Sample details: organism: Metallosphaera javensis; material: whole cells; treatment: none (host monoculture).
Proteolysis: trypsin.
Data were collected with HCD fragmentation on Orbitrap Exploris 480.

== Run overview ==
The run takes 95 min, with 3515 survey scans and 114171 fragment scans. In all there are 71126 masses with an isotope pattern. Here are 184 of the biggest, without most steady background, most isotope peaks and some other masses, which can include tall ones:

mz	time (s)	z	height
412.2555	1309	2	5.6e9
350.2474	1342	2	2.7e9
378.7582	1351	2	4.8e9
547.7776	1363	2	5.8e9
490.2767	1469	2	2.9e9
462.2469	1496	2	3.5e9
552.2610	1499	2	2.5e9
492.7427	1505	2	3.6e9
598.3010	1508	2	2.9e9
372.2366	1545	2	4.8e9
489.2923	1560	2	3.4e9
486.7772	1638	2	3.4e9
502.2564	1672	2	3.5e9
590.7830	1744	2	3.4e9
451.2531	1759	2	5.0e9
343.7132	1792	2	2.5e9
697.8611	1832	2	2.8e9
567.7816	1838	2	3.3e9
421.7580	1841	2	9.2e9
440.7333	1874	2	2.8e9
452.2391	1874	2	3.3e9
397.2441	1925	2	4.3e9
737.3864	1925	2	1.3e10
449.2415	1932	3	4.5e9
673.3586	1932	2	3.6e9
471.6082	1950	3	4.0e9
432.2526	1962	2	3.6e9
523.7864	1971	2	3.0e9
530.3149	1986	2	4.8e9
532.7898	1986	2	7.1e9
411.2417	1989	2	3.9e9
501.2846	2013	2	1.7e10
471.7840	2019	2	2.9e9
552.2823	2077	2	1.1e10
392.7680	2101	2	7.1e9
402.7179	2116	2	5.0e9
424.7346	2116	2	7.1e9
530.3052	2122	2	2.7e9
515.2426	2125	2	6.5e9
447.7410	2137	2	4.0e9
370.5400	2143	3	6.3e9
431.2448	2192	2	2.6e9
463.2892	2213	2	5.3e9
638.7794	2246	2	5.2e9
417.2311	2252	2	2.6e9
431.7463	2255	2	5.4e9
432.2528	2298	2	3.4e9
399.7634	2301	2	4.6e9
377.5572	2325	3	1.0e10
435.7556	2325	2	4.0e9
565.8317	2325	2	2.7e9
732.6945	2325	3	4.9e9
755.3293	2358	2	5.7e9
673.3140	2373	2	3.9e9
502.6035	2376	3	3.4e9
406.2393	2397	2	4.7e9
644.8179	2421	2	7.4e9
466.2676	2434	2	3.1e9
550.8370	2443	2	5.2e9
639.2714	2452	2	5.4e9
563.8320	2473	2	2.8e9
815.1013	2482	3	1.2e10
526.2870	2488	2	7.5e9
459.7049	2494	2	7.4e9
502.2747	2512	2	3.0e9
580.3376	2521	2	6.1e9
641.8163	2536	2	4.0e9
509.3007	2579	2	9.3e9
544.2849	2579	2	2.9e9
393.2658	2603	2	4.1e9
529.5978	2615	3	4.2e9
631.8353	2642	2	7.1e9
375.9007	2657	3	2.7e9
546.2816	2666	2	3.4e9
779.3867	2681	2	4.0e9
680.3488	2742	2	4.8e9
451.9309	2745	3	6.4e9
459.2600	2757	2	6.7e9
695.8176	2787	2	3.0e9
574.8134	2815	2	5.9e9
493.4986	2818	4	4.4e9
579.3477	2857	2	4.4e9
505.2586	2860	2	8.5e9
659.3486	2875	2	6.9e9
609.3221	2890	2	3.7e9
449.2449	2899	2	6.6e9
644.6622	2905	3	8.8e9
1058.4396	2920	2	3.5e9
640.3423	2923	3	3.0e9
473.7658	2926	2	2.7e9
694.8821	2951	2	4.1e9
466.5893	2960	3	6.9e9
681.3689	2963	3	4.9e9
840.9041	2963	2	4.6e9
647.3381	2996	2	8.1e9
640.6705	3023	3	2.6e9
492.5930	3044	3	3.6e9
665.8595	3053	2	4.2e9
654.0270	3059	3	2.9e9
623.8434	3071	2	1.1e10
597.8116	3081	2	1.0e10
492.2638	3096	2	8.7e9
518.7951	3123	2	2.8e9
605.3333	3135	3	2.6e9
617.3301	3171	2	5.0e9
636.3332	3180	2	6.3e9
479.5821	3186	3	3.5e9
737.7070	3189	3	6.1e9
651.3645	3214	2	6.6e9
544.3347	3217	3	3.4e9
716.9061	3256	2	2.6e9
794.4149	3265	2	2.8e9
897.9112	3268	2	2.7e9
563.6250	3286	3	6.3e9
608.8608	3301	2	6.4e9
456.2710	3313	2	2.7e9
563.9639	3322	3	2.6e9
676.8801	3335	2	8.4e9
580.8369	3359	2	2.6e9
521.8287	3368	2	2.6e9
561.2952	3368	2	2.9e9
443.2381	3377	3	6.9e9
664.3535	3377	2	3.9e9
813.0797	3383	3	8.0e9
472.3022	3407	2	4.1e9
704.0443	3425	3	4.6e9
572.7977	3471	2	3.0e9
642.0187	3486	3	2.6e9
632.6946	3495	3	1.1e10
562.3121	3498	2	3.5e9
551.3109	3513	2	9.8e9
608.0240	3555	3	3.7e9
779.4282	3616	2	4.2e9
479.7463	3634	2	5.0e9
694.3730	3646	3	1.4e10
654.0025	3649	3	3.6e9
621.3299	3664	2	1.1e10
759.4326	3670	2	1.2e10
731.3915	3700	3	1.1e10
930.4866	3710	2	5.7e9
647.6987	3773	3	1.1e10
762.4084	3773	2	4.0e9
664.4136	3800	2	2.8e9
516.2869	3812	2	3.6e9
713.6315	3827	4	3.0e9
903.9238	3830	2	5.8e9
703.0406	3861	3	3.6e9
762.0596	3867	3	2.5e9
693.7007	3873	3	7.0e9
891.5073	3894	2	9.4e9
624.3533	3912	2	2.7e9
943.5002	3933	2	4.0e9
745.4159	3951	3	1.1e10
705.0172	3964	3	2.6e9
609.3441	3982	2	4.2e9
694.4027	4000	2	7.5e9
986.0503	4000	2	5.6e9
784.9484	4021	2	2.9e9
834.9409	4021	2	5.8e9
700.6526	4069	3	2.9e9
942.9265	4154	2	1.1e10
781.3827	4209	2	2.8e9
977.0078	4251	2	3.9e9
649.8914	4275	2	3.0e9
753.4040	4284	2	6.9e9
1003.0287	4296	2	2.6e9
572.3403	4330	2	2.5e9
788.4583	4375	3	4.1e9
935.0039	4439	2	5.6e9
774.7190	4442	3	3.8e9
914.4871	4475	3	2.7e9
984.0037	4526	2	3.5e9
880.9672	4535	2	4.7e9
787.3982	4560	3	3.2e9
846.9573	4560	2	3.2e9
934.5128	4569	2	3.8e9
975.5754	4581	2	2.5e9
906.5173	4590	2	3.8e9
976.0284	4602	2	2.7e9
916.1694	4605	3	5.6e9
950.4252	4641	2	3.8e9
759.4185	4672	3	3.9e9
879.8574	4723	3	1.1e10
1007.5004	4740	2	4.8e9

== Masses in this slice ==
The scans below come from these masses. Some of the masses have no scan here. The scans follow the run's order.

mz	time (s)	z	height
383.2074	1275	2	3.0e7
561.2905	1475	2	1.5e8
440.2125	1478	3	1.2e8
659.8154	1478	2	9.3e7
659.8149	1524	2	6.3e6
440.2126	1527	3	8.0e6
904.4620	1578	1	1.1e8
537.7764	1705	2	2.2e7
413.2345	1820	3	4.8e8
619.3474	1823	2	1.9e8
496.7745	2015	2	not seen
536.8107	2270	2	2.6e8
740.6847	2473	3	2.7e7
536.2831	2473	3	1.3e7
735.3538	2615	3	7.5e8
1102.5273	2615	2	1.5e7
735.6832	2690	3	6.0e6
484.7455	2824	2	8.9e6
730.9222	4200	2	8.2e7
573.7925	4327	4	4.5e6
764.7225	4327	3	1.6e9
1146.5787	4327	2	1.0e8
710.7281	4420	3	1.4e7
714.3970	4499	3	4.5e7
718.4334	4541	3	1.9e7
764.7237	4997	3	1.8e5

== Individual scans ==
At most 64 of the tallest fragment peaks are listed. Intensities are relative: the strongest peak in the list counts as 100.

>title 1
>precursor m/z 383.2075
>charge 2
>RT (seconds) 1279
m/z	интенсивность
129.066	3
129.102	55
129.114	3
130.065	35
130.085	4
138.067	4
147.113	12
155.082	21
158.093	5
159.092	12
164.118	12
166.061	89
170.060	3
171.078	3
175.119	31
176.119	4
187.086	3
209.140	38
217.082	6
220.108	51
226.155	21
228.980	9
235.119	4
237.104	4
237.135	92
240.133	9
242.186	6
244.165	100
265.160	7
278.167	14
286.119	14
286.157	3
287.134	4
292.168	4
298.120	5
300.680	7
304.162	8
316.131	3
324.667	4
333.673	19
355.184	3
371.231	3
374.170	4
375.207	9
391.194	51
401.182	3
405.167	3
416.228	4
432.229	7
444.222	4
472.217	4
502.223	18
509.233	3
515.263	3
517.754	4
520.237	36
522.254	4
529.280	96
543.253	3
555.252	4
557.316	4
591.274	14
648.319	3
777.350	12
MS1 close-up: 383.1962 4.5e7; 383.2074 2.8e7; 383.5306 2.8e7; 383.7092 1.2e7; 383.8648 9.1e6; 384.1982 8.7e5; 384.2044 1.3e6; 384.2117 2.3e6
Fragment ions: 147.11 [y1 +K], 244.17 [y2 +P], 375.21 [y3 +M], 432.23 [y4 +G], 529.28 [y5 +P], 333.67 [y6++ +H], 237.14 [b2 +VH], 522.25 [b5 +PGM], 129.10 [y1-H2O], 130.09 [y1-NH3], 226.16 [y2-H2O], 209.14 [a2]
Top hit: VHPGMPK
How sure: secure

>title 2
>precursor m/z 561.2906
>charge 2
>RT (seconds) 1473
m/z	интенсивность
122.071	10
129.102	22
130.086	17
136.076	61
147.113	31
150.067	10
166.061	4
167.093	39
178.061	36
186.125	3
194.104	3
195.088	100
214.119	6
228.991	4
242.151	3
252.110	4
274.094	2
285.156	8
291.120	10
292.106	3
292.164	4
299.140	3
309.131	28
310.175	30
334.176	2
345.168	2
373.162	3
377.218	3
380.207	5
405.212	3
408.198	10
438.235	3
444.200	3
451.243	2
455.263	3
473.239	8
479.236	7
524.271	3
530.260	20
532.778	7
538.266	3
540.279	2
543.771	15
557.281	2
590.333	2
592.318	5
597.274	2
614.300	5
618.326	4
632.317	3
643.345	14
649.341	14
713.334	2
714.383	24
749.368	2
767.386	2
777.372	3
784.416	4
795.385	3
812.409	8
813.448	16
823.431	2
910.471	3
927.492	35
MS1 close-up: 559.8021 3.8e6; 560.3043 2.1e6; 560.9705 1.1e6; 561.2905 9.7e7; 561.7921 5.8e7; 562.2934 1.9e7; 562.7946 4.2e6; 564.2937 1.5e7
Fragment ions: 147.11 [y1 +K], 310.18 [y2 +Y], 473.24 [y3 +Y], 530.26 [y4 +G], 643.35 [y5 +L], 714.38 [y6 +A], 813.45 [y7 +V], 927.49 [y8 +N], 532.78 [y9++ +H], 195.09 [b2 +GH], 309.13 [b3 +N], 408.20 [b4 +V], 479.24 [b5 +A], 592.32 [b6 +L], 649.34 [b7 +G], 812.41 [b8 +Y], 129.10 [y1-H2O], 130.09 [y1-NH3], 292.16 [y2-H2O], 910.47 [y8-NH3], 524.27 [y9-NH3++], 291.12 [b3-H2O], 292.11 [b3-NH3], 632.32 [b7-NH3], 795.39 [b8-NH3], 167.09 [a2], 380.21 [a4], 451.24 [a5], 186.13 [int NV-CO], 214.12 [int NV], 242.15 [int ALG], 252.11 [int HN], 285.16 [int NVA], 334.18 [int LGY], 405.21 [int ALGY], 136.08 [imm Y]
Top hit: GHNVALGYYK
How sure: secure

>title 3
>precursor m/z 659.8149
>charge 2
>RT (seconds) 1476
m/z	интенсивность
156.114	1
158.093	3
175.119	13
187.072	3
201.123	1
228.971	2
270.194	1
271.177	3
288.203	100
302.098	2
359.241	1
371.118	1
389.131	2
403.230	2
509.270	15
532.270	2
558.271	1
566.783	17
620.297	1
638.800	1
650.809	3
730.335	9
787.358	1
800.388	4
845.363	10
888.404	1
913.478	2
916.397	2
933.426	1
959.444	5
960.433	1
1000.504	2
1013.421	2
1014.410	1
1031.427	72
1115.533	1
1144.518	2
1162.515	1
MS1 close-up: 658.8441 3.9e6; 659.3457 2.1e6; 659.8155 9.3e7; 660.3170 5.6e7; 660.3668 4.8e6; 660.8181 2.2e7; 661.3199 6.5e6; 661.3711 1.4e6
Fragment ions: 175.12 [y1 +R], 288.20 [y2 +L], 403.23 [y3 +D], 532.27 [y4 +E], 509.27 [y8++], 566.78 [y9++ +D], 187.07 [b2 +AD], 302.10 [b3 +D], 389.13 [b4 +S], 787.36 [b7 +LRE], 916.40 [b8 +E], 1031.43 [b9 +D], 1144.52 [b10 +L], 158.09 [y1-NH3], 270.19 [y2-H2O], 271.18 [y2-NH3], 800.39 [y6-NH3], 913.48 [y7-NH3], 1000.50 [y8-NH3], 1115.53 [y9-NH3], 558.27 [y9-NH3++], 371.12 [b4-H2O], 1013.42 [b9-H2O], 1014.41 [b9-NH3], 888.40 [a8], 650.81 [precursor-H2O++], 201.12 [int SL]
Top hit: ADDSLREEDLR
How sure: secure

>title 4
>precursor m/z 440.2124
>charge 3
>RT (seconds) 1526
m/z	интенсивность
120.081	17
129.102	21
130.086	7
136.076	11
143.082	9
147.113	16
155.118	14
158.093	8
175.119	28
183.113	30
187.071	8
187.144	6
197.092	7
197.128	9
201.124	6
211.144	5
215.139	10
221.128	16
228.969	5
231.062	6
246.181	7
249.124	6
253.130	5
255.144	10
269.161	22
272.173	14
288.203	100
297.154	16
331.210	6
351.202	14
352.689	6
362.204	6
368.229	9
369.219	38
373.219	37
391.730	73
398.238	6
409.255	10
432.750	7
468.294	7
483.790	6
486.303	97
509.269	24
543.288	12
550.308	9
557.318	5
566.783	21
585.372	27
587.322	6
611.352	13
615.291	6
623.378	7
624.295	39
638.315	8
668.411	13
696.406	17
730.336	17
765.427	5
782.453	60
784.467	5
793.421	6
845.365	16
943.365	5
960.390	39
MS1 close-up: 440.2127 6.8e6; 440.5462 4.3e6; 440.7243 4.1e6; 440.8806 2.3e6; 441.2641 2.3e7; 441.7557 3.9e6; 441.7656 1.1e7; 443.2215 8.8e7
The same neutral mass as scan 3, in a different charge state. Shared peaks include scan 3's b2, y1, y2, y8++ and y9++.
Fragment ions: 175.12 [y1 +R], 288.20 [y2 +L], 509.27 [y8++], 566.78 [y9++ +D], 624.30 [y10++ +D], 187.07 [b2 +AD], 158.09 [y1-NH3], 615.29 [y10-H2O++]
Top hit: ADDSLREEDLR
How sure: secure

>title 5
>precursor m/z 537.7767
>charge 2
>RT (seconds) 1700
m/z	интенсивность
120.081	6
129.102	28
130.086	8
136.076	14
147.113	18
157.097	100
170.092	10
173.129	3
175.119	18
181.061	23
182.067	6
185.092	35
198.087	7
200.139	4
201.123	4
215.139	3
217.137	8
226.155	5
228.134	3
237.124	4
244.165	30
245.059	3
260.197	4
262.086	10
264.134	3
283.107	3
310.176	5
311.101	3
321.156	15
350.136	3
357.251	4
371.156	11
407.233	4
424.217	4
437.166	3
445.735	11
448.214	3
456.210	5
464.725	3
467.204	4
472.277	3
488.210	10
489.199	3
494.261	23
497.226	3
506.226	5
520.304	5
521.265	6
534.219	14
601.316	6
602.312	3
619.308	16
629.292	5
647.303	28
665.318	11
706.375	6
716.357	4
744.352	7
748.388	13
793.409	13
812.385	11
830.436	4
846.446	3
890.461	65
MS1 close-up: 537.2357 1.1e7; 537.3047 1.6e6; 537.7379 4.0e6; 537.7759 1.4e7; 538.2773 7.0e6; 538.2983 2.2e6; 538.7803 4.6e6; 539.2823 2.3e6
Fragment ions: 147.11 [y1 +K], 244.17 [y2 +P], 357.25 [y3 +L], 706.38 [y6 +GEY], 793.41 [y7 +S], 890.46 [y8 +P], 445.74 [y8++], 494.26 [y9++ +P], 185.09 [b2 +SP], 129.10 [y1-H2O], 130.09 [y1-NH3], 226.16 [y2-H2O], 264.13 [b3-H2O], 157.10 [a2], 350.14 [int GEY], 371.16 [int PSGE], 437.17 [int SGEY], 534.22 [int PSGEY], 647.30 [int PSGEYL], 136.08 [imm Y]
Top hit: SPPSGEYLPK
How sure: secure

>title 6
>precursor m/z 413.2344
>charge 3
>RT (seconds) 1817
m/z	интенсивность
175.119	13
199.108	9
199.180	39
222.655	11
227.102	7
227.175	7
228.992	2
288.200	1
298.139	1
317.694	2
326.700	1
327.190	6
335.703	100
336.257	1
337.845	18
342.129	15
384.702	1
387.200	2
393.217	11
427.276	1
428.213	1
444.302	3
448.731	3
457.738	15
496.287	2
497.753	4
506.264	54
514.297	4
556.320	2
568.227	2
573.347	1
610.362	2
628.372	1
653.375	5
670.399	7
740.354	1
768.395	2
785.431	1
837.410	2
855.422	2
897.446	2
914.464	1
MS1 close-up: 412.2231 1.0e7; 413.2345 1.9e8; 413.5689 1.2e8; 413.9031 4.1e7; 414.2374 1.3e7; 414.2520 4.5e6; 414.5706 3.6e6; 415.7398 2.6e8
Fragment ions: 175.12 [y1 +R], 444.30 [y3 +LR], 222.66 [y3++], 573.35 [y4 +E], 670.40 [y5 +P], 335.70 [y5++], 785.43 [y6 +D], 393.22 [y6++], 914.46 [y7 +E], 457.74 [y7++], 506.26 [y8++ +P], 337.85 [y8+++], 227.18 [b2 +LI], 427.28 [y3-NH3], 556.32 [y4-NH3], 653.38 [y5-NH3], 326.70 [y5-H2O++], 327.19 [y5-NH3++], 768.40 [y6-NH3], 384.70 [y6-NH3++], 897.45 [y7-NH3], 448.73 [y7-H2O++], 497.75 [y8-NH3++], 199.18 [a2], 199.11 [int PE-CO], 227.10 [int PE], 342.13 [int PED], 496.29 [int PELR], 568.23 [int PEDPE]
Top hit: LIPEDPELRR
How sure: secure

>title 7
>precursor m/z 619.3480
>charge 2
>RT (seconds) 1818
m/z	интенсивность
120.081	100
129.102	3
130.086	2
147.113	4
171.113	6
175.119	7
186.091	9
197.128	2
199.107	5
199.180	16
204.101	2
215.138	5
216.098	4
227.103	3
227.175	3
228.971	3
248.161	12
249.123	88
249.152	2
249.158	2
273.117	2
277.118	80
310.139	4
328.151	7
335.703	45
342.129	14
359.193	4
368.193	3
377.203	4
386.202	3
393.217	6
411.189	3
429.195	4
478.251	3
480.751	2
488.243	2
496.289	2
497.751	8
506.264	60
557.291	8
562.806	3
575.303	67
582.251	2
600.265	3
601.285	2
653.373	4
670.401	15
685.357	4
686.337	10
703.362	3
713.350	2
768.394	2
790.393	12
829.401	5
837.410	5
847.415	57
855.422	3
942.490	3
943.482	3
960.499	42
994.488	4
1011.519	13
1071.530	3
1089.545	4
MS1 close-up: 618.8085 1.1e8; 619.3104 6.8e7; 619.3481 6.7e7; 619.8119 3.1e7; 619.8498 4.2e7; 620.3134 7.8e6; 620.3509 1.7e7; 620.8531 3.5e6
Same neutral mass as scan 6, in a different charge state and at about the same time. The peaks in common include scan 6's b2, y1, y5, y5++, y6++ and y8++.
Fragment ions: 175.12 [y1 +R], 670.40 [y5], 335.70 [y5++], 393.22 [y6++ +D], 1011.52 [y8 +PE], 506.26 [y8++], 562.81 [y9++ +I], 227.18 [b2 +LI], 653.37 [y5-NH3], 768.39 [y6-NH3], 994.49 [y8-NH3], 497.75 [y8-NH3++], 199.18 [a2], 342.13 [int PED], 496.29 [int PELR]
Top hit: LIPEDPELRR
How sure: secure
Likely co-fragmented peptide: FEIGSQPTETK, charge 2, m/z 618.81; its peaks: 147.11 [y1], 248.16 [y2], 277.12 [b2], 377.20 [y3], 478.25 [y4], 575.30 [y5], 703.36 [y6], 790.39 [y7], 847.42 [y8], 960.50 [y9], 1089.55 [y10]

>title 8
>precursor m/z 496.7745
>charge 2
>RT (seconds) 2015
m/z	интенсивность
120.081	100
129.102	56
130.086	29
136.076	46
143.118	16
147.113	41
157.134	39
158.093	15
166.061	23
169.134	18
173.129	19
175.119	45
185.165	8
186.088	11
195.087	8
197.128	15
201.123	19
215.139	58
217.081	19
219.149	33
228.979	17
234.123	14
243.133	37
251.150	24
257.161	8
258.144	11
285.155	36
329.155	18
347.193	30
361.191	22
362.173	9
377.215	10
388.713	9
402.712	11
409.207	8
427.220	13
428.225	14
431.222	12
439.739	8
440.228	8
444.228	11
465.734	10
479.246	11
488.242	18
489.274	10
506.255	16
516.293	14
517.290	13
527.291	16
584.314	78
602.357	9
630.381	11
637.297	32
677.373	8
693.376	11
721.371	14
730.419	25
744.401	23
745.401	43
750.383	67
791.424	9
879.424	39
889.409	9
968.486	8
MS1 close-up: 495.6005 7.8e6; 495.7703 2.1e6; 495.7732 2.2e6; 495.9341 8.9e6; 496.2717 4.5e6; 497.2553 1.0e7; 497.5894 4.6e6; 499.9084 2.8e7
Fragment ions: nothing assigned
Top hit: unidentified
A peptide near this m/z would explain some peaks: IELMETTR, charge 2, m/z 496.76; its peaks: 175.12 [y1], 243.13 [b2], 377.22 [y3], 506.26 [y4], 637.30 [y5], 750.38 [y6], 879.42 [y7]

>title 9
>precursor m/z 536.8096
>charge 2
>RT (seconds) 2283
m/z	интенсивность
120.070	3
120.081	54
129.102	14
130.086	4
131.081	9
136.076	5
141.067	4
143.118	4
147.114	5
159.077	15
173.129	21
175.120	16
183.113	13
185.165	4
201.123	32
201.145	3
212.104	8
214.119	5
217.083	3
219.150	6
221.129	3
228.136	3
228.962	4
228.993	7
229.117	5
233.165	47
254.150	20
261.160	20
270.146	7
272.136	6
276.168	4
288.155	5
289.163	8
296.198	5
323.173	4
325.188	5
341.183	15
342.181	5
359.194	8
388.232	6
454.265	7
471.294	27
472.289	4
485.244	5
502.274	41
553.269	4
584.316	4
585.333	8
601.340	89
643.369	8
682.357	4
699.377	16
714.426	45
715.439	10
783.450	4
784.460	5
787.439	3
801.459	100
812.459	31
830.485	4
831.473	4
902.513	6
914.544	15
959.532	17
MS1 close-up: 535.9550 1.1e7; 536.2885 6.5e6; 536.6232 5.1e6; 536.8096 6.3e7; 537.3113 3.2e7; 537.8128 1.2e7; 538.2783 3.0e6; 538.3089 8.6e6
Fragment ions: 147.11 [y1 +K], 471.29 [y4 +PNI], 585.33 [y5 +N], 812.46 [y7 +LN], 959.53 [y8 +F], 261.16 [b2 +IF], 699.38 [b6], 129.10 [y1-H2O], 130.09 [y1-NH3], 454.27 [y4-NH3], 584.32 [b5-H2O], 682.36 [b6-NH3], 233.17 [a2], 325.19 [int PNI], 120.08 [imm F]
Top hit: IFLNNPNIK
How sure: secure

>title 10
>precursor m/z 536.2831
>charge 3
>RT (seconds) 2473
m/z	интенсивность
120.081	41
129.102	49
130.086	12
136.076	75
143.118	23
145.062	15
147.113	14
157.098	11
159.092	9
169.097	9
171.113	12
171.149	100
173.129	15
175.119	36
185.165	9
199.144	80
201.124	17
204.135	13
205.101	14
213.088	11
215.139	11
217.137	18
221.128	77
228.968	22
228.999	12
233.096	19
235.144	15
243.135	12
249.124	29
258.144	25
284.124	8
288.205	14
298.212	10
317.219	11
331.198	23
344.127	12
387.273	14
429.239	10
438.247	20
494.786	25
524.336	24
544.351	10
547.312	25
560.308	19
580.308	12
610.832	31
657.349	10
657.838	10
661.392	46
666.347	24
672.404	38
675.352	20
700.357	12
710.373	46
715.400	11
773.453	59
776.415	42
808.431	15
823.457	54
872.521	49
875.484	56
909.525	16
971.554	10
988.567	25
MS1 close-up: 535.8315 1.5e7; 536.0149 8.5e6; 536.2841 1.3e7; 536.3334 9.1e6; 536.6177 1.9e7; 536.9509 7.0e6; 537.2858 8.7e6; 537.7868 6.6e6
Fragment ions: nothing assigned
Top hit: no reliable match

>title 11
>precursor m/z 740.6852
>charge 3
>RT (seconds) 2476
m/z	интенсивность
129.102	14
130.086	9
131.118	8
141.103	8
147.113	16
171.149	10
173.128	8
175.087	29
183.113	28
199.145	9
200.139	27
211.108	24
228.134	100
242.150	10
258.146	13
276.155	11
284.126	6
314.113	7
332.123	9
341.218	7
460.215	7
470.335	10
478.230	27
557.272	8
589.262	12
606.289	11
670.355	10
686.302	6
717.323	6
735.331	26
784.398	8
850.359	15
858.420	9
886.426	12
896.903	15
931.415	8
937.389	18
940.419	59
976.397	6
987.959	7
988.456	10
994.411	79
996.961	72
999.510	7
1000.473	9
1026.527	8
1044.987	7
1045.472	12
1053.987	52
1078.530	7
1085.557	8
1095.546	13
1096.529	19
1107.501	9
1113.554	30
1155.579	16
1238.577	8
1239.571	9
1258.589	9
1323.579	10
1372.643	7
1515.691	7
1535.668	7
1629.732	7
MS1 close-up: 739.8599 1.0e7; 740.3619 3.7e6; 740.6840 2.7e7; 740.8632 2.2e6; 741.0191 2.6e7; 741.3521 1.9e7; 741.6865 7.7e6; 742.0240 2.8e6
Fragment ions: 147.11 [y1 +K], 276.16 [y2 +E], 478.23 [y3 +W(ox)], 606.29 [y4 +Q], 735.33 [y5 +E], 850.36 [y6 +D], 937.39 [y7 +S], 994.41 [y8 +G], 1107.50 [y9 +I], 1323.58 [y11 +ES], 896.90 [y15++], 940.42 [y16++ +S], 996.96 [y17++ +L], 1053.99 [y18++ +N], 228.13 [b2 +IN], 341.22 [b3 +L], 1026.53 [b9], 1113.55 [b10 +S], 129.10 [y1-H2O], 130.09 [y1-NH3], 258.15 [y2-H2O], 460.22 [y3-H2O], 589.26 [y4-NH3], 717.32 [y5-H2O], 976.40 [y8-H2O], 931.42 [y16-H2O++], 987.96 [y17-H2O++], 988.46 [y17-NH3++], 1044.99 [y18-H2O++], 1045.47 [y18-NH3++], 211.11 [b2-NH3], 1095.55 [b10-H2O], 1096.53 [b10-NH3], 200.14 [a2], 1085.56 [a10], 314.11 [int W(ox)E-H2O], 332.12 [int W(ox)E]
Top hit: INLSTRPDESIGSDEQW(ox)EK
How sure: probable

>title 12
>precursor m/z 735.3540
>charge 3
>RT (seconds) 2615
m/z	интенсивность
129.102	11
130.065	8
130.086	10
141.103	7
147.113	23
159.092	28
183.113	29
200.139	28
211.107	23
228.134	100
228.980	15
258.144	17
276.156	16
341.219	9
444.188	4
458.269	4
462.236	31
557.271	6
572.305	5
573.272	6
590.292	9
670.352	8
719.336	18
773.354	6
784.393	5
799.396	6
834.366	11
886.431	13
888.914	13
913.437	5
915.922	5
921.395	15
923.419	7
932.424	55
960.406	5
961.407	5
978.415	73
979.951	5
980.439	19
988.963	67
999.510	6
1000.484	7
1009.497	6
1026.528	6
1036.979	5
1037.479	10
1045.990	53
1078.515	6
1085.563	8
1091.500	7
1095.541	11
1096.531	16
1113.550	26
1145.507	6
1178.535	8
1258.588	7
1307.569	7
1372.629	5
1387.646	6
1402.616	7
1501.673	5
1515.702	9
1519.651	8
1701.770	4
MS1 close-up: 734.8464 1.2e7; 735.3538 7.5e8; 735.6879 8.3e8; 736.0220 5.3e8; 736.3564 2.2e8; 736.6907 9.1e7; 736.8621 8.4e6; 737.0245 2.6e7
Relative to scan 11, the neutral mass is about 15.99 Da lighter. Shared peaks include scan 11's b2, b3, b9, b10, y1 and y2. Moved by the same mass: that scan's y3 to 462.24, y4 to 590.29, y5 to 719.34, y6 to 834.37, y7 to 921.40.
Fragment ions: 147.11 [y1 +K], 276.16 [y2 +E], 462.24 [y3 +W], 590.29 [y4 +Q], 719.34 [y5 +E], 834.37 [y6 +D], 921.40 [y7 +S], 978.42 [y8 +G], 1091.50 [y9 +I], 1178.54 [y10 +S], 1307.57 [y11 +E], 1519.65 [y13 +PD], 888.91 [y15++ +TR], 932.42 [y16++ +S], 988.96 [y17++ +L], 1045.99 [y18++ +N], 228.13 [b2 +IN], 341.22 [b3 +L], 1026.53 [b9], 1113.55 [b10 +S], 129.10 [y1-H2O], 130.09 [y1-NH3], 258.14 [y2-H2O], 573.27 [y4-NH3], 960.41 [y8-H2O], 923.42 [y16-H2O++], 979.95 [y17-H2O++], 1036.98 [y18-H2O++], 1037.48 [y18-NH3++], 211.11 [b2-NH3], 1009.50 [b9-NH3], 1095.54 [b10-H2O], 1096.53 [b10-NH3], 200.14 [a2], 1085.56 [a10], 444.19 [int EQW], 458.27 [int LSTR], 159.09 [imm W], 961.41 [y8-H2O isotope]
Top hit: INLSTRPDESIGSDEQWEK
How sure: secure

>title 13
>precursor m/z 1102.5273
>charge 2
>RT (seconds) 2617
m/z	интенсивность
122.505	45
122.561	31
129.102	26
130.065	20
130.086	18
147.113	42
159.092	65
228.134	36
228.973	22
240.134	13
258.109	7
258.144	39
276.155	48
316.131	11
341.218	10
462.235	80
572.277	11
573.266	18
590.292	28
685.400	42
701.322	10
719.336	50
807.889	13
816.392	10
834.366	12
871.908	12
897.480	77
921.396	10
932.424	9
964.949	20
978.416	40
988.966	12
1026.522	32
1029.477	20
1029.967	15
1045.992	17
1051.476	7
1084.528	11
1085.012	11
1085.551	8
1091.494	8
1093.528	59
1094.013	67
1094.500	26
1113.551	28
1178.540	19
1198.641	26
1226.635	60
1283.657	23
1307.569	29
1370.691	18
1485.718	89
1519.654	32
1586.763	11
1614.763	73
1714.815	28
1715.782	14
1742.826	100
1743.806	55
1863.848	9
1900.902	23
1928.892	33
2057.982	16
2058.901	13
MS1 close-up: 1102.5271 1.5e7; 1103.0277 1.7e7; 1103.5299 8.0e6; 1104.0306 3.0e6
Same neutral mass as scan 12, in a different charge state and at about the same time. Recurring here: scan 12's y8, y9, y10, y11, y13, y16++, y17++ and y18++.
Fragment ions: 147.11 [y1 +K], 276.16 [y2 +E], 462.24 [y3 +W], 590.29 [y4 +Q], 719.34 [y5 +E], 834.37 [y6 +D], 921.40 [y7 +S], 978.42 [y8 +G], 1091.49 [y9 +I], 1178.54 [y10 +S], 1307.57 [y11 +E], 1519.65 [y13 +PD], 1863.85 [y16 +STR], 932.42 [y16++], 988.97 [y17++ +L], 1045.99 [y18++ +N], 228.13 [b2 +IN], 341.22 [b3 +L], 685.40 [b6 +STR], 897.48 [b8 +PD], 1026.52 [b9 +E], 1113.55 [b10 +S], 1226.64 [b11 +I], 1283.66 [b12 +G], 1370.69 [b13 +S], 1485.72 [b14 +D], 1614.76 [b15 +E], 807.89 [b15++], 1742.83 [b16 +Q], 871.91 [b16++], 1928.89 [b17 +W], 964.95 [b17++], 1029.48 [b18++ +E], 129.10 [y1-H2O], 130.09 [y1-NH3], 258.14 [y2-H2O], 572.28 [y4-H2O], 573.27 [y4-NH3], 701.32 [y5-H2O], 1085.55 [a10], 1198.64 [a11], 1586.76 [a15], 1714.82 [a16], 1900.90 [a17], 1093.53 [precursor-H2O++], 1094.01 [precursor-NH3++], 258.11 [int EQ], 316.13 [int WE], 159.09 [imm W]
Top hit: INLSTRPDESIGSDEQWEK
How sure: secure

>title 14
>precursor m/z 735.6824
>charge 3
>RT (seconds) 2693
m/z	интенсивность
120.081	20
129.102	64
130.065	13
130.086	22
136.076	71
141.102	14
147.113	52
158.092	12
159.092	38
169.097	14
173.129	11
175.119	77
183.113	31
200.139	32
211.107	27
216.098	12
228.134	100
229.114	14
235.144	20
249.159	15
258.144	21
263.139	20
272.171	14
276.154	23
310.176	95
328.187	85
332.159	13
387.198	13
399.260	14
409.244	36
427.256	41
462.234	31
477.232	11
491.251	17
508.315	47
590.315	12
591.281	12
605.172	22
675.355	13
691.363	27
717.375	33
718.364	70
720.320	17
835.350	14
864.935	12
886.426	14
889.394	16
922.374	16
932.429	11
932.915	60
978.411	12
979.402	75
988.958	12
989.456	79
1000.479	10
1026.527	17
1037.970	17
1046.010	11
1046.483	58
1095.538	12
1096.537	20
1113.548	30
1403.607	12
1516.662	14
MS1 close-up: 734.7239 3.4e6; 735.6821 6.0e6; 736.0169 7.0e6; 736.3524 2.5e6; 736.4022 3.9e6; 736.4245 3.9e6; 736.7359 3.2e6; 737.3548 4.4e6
Against scan 12, the neutral mass is about 0.99 Da heavier. The peaks in common include that scan's b2, b9, b10, y1, y2 and y3. Moved by the same mass: that scan's y4 to 591.28, y5 to 720.32, y6 to 835.35, y7 to 922.37, y8 to 979.40.
Fragment ions: 147.11 [y1 +K], 276.15 [y2 +E], 462.23 [y3 +W], 591.28 [y4 +Q(deam)], 720.32 [y5 +E], 835.35 [y6 +D], 922.37 [y7 +S], 979.40 [y8 +G], 889.39 [y15++], 932.92 [y16++ +S], 989.46 [y17++ +L], 1046.48 [y18++ +N], 228.13 [b2 +IN], 1026.53 [b9], 1113.55 [b10 +S], 129.10 [y1-H2O], 130.09 [y1-NH3], 258.14 [y2-H2O], 1037.97 [y18-NH3++], 211.11 [b2-NH3], 1095.54 [b10-H2O], 1096.54 [b10-NH3], 200.14 [a2], 159.09 [imm W]
Top hit: INLSTRPDESIGSDEQ(deam)WEK
How sure: secure

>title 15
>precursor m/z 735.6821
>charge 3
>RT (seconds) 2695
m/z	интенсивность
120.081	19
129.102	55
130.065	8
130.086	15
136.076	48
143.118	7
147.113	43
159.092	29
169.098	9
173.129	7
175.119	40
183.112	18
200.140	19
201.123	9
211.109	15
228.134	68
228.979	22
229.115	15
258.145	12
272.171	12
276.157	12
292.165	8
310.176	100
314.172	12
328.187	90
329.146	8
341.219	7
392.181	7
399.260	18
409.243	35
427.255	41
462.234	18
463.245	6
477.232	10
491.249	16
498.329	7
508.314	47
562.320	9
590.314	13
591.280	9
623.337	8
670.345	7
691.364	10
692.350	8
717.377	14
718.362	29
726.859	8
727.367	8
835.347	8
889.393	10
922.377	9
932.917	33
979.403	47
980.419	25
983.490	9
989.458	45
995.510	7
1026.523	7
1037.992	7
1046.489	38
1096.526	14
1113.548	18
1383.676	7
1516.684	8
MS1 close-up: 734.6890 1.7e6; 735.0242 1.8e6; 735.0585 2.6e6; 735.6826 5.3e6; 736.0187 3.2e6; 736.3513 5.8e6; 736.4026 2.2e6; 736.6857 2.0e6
Same precursor as scan 14 and at about the same time. Shared peaks include that scan's y4, y6, y7, y8, y15++, y16++, y17++ and y18++.
Fragment ions: 147.11 [y1 +K], 276.16 [y2 +E], 462.23 [y3 +W], 591.28 [y4 +Q(deam)], 835.35 [y6 +DE], 922.38 [y7 +S], 979.40 [y8 +G], 889.39 [y15++], 932.92 [y16++ +S], 989.46 [y17++ +L], 1046.49 [y18++ +N], 228.13 [b2 +IN], 341.22 [b3 +L], 1026.52 [b9], 1113.55 [b10 +S], 129.10 [y1-H2O], 130.09 [y1-NH3], 258.15 [y2-H2O], 211.11 [b2-NH3], 1096.53 [b10-NH3], 200.14 [a2], 159.09 [imm W]
Top hit: INLSTRPDESIGSDEQ(deam)WEK
How sure: secure

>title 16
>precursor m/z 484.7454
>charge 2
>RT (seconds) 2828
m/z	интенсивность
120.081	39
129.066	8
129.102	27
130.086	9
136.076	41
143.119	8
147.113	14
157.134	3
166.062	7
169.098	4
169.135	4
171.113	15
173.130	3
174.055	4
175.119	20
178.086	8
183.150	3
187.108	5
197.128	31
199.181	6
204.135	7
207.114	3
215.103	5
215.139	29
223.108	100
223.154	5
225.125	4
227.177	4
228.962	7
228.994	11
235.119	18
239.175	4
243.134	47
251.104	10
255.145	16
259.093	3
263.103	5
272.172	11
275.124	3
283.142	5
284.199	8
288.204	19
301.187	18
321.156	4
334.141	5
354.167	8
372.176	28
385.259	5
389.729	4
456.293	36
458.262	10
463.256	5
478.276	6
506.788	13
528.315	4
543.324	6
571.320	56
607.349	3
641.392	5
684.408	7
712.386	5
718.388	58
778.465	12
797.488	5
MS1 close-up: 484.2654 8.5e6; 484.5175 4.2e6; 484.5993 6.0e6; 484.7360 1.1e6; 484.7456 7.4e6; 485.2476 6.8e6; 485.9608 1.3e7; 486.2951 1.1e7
Fragment ions: 175.12 [y1 +R], 272.17 [y2 +P], 385.26 [y3 +L], 456.29 [y4 +A], 571.32 [y5 +D], 718.39 [y6 +F], 251.10 [b2 +SY], 255.15 [y2-NH3], 223.11 [a2], 263.10 [int FD], 334.14 [int FDA], 120.08 [imm F], 136.08 [imm Y]
Top hit: SYFDALPR
How sure: secure

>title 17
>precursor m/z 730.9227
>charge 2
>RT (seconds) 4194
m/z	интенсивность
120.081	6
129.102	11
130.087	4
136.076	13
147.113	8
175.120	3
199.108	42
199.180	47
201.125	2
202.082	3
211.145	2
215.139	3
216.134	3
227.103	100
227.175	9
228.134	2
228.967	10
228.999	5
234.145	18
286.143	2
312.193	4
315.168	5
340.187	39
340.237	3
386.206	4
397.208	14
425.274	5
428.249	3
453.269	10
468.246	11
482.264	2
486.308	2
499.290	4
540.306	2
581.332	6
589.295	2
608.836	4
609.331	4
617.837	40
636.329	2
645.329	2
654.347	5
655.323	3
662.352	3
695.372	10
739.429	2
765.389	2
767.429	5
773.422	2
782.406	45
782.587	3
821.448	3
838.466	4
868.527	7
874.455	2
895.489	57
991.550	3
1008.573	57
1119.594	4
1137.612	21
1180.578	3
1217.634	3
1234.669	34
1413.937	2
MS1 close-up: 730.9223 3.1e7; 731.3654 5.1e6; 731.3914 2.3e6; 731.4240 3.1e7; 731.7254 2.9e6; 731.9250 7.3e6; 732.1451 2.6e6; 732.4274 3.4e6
Fragment ions: 147.11 [y1 +K], 234.15 [y2 +S], 397.21 [y3 +Y], 468.25 [y4 +A], 581.33 [y5 +L], 695.37 [y6 +N], 782.41 [y7 +S], 895.49 [y8 +L], 1008.57 [y9 +I], 1137.61 [y10 +E], 1234.67 [y11 +P], 617.84 [y11++], 227.18 [b2 +LI], 453.27 [b4 +PE], 129.10 [y1-H2O], 130.09 [y1-NH3], 216.13 [y2-H2O], 991.55 [y9-NH3], 1217.63 [y11-NH3], 608.84 [y11-H2O++], 199.18 [a2], 425.27 [a4], 199.11 [int PE-CO], 201.13 [int LS], 202.08 [int SN], 211.15 [int IP], 227.10 [int PE], 228.13 [int NL], 315.17 [int LSN], 340.19 [int IPE], 386.21 [int SNLA], 428.25 [int ILSN], 540.31 [int PEILS], 654.35 [int PEILSN], 136.08 [imm Y], 609.33 [y11-H2O++ isotope]
Top hit: LIPEILSNLAYSK
How sure: secure

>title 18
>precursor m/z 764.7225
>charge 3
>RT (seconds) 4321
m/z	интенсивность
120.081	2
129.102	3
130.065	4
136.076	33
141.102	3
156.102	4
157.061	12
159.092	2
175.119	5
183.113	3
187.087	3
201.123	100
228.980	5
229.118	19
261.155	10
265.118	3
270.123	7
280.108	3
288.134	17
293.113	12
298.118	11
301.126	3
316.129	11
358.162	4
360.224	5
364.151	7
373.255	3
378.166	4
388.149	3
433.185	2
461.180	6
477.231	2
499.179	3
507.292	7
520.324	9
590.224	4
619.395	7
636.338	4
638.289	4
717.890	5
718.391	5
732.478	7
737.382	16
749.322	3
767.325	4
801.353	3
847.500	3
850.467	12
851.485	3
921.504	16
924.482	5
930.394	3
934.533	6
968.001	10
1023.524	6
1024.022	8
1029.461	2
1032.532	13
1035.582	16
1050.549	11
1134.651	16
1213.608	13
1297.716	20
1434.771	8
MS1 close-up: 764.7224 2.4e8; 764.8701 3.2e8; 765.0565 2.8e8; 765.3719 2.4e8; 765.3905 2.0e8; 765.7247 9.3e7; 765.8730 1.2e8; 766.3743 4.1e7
Fragment ions: 175.12 [y1 +R], 373.26 [y3 +VV], 520.32 [y4 +F], 619.40 [y5 +V], 732.48 [y6 +L], 847.50 [y7 +D], 934.53 [y8 +S], 1035.58 [y9 +T], 1134.65 [y10 +V], 1297.72 [y11 +Y], 1434.77 [y12 +H], 717.89 [y12++], 924.48 [y16++], 968.00 [y17++ +S], 1032.53 [y18++ +E], 229.12 [b2 +DI], 358.16 [b3 +E], 1023.52 [y18-H2O++], 201.12 [a2], 388.15 [int SGQD], 120.08 [imm F], 136.08 [imm Y], 718.39 [y12++ isotope], 1024.02 [y18-H2O++ isotope]
Top hit: DIESGQDLHYVTSDLVFVVR
How sure: secure

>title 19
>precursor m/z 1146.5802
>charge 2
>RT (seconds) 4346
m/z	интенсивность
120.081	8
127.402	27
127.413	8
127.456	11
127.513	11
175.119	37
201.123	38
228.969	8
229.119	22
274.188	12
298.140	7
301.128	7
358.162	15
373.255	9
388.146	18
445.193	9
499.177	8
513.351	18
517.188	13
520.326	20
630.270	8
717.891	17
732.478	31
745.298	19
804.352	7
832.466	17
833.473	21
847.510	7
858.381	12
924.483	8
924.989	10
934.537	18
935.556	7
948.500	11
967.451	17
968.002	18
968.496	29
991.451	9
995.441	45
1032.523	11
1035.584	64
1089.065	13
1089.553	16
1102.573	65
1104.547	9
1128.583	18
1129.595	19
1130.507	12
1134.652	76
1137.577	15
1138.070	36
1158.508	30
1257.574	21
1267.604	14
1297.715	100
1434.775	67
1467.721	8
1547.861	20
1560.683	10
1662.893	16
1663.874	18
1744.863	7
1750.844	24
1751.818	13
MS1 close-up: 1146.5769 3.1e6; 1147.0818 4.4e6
The same neutral mass as scan 18, at another charge and at about the same time. Recurring here: scan 18's y9, y10, y11, y12, y12++, y16++, y17++ and y18++.
Fragment ions: 175.12 [y1 +R], 274.19 [y2 +V], 373.26 [y3 +V], 520.33 [y4 +F], 732.48 [y6 +LV], 847.51 [y7 +D], 934.54 [y8 +S], 1035.58 [y9 +T], 1134.65 [y10 +V], 1297.72 [y11 +Y], 1434.78 [y12 +H], 717.89 [y12++], 1547.86 [y13 +L], 1662.89 [y14 +D], 924.48 [y16++ +GQ], 968.00 [y17++ +S], 1032.52 [y18++ +E], 1089.07 [y19++ +I], 229.12 [b2 +DI], 358.16 [b3 +E], 445.19 [b4 +S], 630.27 [b6 +GQ], 745.30 [b7 +D], 858.38 [b8 +L], 995.44 [b9 +H], 1158.51 [b10 +Y], 1257.57 [b11 +V], 1560.68 [b14 +TSD], 201.12 [a2], 967.45 [a9], 1130.51 [a10], 1137.58 [precursor-H2O++], 1138.07 [precursor-NH3++], 301.13 [int HY], 388.15 [int SGQD], 120.08 [imm F], 924.99 [y16++ isotope], 968.50 [y17++ isotope]
Top hit: DIESGQDLHYVTSDLVFVVR
How sure: secure

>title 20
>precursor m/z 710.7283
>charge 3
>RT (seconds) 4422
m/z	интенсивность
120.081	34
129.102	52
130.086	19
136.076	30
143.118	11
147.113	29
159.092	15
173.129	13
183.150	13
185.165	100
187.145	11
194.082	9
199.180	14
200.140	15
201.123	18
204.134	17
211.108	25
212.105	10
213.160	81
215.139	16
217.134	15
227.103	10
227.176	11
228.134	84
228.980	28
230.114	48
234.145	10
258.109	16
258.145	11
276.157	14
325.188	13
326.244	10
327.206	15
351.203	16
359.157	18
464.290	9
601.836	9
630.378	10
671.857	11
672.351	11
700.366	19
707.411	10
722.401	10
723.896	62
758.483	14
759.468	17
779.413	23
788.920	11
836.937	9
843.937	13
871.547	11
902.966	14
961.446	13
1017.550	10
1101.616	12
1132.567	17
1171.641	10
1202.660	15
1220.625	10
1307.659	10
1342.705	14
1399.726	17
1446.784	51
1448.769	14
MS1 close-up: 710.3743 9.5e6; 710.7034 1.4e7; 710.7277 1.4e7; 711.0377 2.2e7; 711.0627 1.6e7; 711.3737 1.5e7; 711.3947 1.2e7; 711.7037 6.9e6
Fragment ions: 147.11 [y1 +K], 276.16 [y2 +E], 630.38 [y5 +QLL], 758.48 [y6 +K], 871.55 [y7 +I], 1101.62 [y9 +DD], 1202.66 [y10 +T], 601.84 [y10++], 1446.78 [y12 +PF], 723.90 [y12++], 902.97 [y15++ +TQE], 213.16 [b2 +VL], 326.24 [b3 +L], 129.10 [y1-H2O], 130.09 [y1-NH3], 258.15 [y2-H2O], 779.41 [y13-H2O++], 843.94 [y14-NH3++], 185.17 [a2], 187.15 [int LT-CO], 199.18 [int LL-CO], 212.11 [int TQ-H2O], 215.14 [int LT], 227.10 [int EP], 227.18 [int LL], 230.11 [int TQ], 258.11 [int QE], 359.16 [int TQE], 120.08 [imm F]
Top hit: VLLTQEPFTDDIKQLLEK
How sure: secure

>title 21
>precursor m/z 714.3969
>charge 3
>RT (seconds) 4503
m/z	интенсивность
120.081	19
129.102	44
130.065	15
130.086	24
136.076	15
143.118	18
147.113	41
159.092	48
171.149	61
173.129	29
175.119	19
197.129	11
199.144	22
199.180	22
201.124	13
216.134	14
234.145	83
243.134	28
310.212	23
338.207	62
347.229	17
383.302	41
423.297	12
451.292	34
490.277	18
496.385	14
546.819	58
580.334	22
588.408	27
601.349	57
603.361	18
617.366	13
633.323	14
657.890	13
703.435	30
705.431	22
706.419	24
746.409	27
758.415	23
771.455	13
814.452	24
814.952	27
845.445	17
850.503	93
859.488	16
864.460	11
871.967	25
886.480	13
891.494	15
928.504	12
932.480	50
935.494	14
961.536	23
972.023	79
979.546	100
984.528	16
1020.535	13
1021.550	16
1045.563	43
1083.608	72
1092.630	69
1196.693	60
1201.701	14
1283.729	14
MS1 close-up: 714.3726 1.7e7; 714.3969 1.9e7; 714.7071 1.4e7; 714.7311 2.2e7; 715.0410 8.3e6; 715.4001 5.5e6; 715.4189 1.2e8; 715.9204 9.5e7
Fragment ions: 175.12 [y1 +R], 771.46 [y6], 886.48 [y7 +D], 814.45 [y13++], 871.97 [y14++ +D], 928.50 [y15++ +I], 972.02 [y16++ +S], 1021.55 [y17++ +V], 199.14 [b2 +VV], 171.15 [a2], 120.08 [imm F], 159.09 [imm W], 814.95 [y13++ isotope]
Top hit: VVSIDFLLPRDDTPVIWR
How sure: probable

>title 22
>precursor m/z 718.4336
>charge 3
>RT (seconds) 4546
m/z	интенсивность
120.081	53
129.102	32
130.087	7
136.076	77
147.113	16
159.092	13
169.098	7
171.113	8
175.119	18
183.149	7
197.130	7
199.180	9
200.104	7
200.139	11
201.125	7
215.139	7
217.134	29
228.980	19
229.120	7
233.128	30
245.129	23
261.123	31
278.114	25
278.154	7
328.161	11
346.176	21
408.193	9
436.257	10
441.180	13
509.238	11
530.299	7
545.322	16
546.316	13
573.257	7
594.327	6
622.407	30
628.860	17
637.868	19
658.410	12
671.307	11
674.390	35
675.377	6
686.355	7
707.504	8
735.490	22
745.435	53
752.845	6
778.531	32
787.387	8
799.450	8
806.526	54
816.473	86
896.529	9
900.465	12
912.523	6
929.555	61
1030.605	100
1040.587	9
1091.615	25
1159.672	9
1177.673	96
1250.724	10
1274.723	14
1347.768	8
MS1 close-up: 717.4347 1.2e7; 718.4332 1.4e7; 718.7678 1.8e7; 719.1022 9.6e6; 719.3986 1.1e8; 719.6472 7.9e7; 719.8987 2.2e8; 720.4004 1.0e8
Fragment ions: 147.11 [y1 +K], 686.36 [y6], 799.45 [y7 +I], 912.52 [y8 +L], 1040.59 [y9 +Q], 1250.72 [y11 +PL], 1347.77 [y12 +P], 674.39 [y12++], 622.41 [b6], 735.49 [b7 +L], 806.53 [b8 +A], 129.10 [y1-H2O], 130.09 [y1-NH3], 200.14 [y2-H2O], 201.13 [y2-NH3], 778.53 [a8], 436.26 [int PPLQ], 136.08 [imm Y]
Top hit: RLAPLALAPPLQLIAYYAAK
How sure: probable

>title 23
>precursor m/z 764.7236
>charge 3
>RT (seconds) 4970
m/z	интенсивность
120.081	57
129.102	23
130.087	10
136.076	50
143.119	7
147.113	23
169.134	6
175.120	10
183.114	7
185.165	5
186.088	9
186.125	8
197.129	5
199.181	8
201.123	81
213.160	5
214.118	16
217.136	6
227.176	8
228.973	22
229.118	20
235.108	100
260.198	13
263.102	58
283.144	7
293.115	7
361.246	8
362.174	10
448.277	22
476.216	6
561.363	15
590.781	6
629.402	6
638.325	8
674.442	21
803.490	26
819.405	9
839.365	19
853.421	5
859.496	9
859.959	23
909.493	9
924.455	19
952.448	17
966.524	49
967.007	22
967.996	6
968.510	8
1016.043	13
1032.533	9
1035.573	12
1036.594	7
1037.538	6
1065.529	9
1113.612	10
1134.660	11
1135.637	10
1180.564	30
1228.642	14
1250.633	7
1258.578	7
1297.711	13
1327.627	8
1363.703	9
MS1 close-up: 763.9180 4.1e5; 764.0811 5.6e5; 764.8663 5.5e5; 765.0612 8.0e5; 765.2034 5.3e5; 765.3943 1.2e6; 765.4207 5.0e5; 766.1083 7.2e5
Same neutral mass as scan 19, at another charge, but 10 min later. Shared peaks include that scan's b2, y1, y9, y10, y11, y17++ and y18++.
Fragment ions: 175.12 [y1 +R], 1035.57 [y9], 1134.66 [y10 +V], 1297.71 [y11 +Y], 968.00 [y17++], 1032.53 [y18++ +E], 229.12 [b2 +DI], 201.12 [a2], 120.08 [imm F], 136.08 [imm Y]
Top hit: DIESGQDLHYVTSDLVFVVR
How sure: probable

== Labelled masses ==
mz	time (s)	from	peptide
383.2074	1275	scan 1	VHPGMPK
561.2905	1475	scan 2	GHNVALGYYK
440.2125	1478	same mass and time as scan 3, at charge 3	ADDSLREEDLR
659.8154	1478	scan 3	ADDSLREEDLR
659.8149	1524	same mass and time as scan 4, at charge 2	ADDSLREEDLR
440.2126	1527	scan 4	ADDSLREEDLR
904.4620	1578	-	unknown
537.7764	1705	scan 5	SPPSGEYLPK
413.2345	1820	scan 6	LIPEDPELRR
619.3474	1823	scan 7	LIPEDPELRR
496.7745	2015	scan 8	unknown
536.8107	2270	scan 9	IFLNNPNIK
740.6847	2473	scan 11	INLSTRPDESIGSDEQW(ox)EK
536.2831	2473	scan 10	unknown
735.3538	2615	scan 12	INLSTRPDESIGSDEQWEK
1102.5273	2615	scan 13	INLSTRPDESIGSDEQWEK
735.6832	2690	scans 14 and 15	INLSTRPDESIGSDEQ(deam)WEK
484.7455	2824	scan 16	SYFDALPR
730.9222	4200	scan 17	LIPEILSNLAYSK
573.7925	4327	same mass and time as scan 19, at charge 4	DIESGQDLHYVTSDLVFVVR
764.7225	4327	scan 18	DIESGQDLHYVTSDLVFVVR
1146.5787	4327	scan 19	DIESGQDLHYVTSDLVFVVR
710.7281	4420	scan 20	VLLTQEPFTDDIKQLLEK
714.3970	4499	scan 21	VVSIDFLLPRDDTPVIWR
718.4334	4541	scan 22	RLAPLALAPPLQLIAYYAAK
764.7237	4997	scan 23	DIESGQDLHYVTSDLVFVVR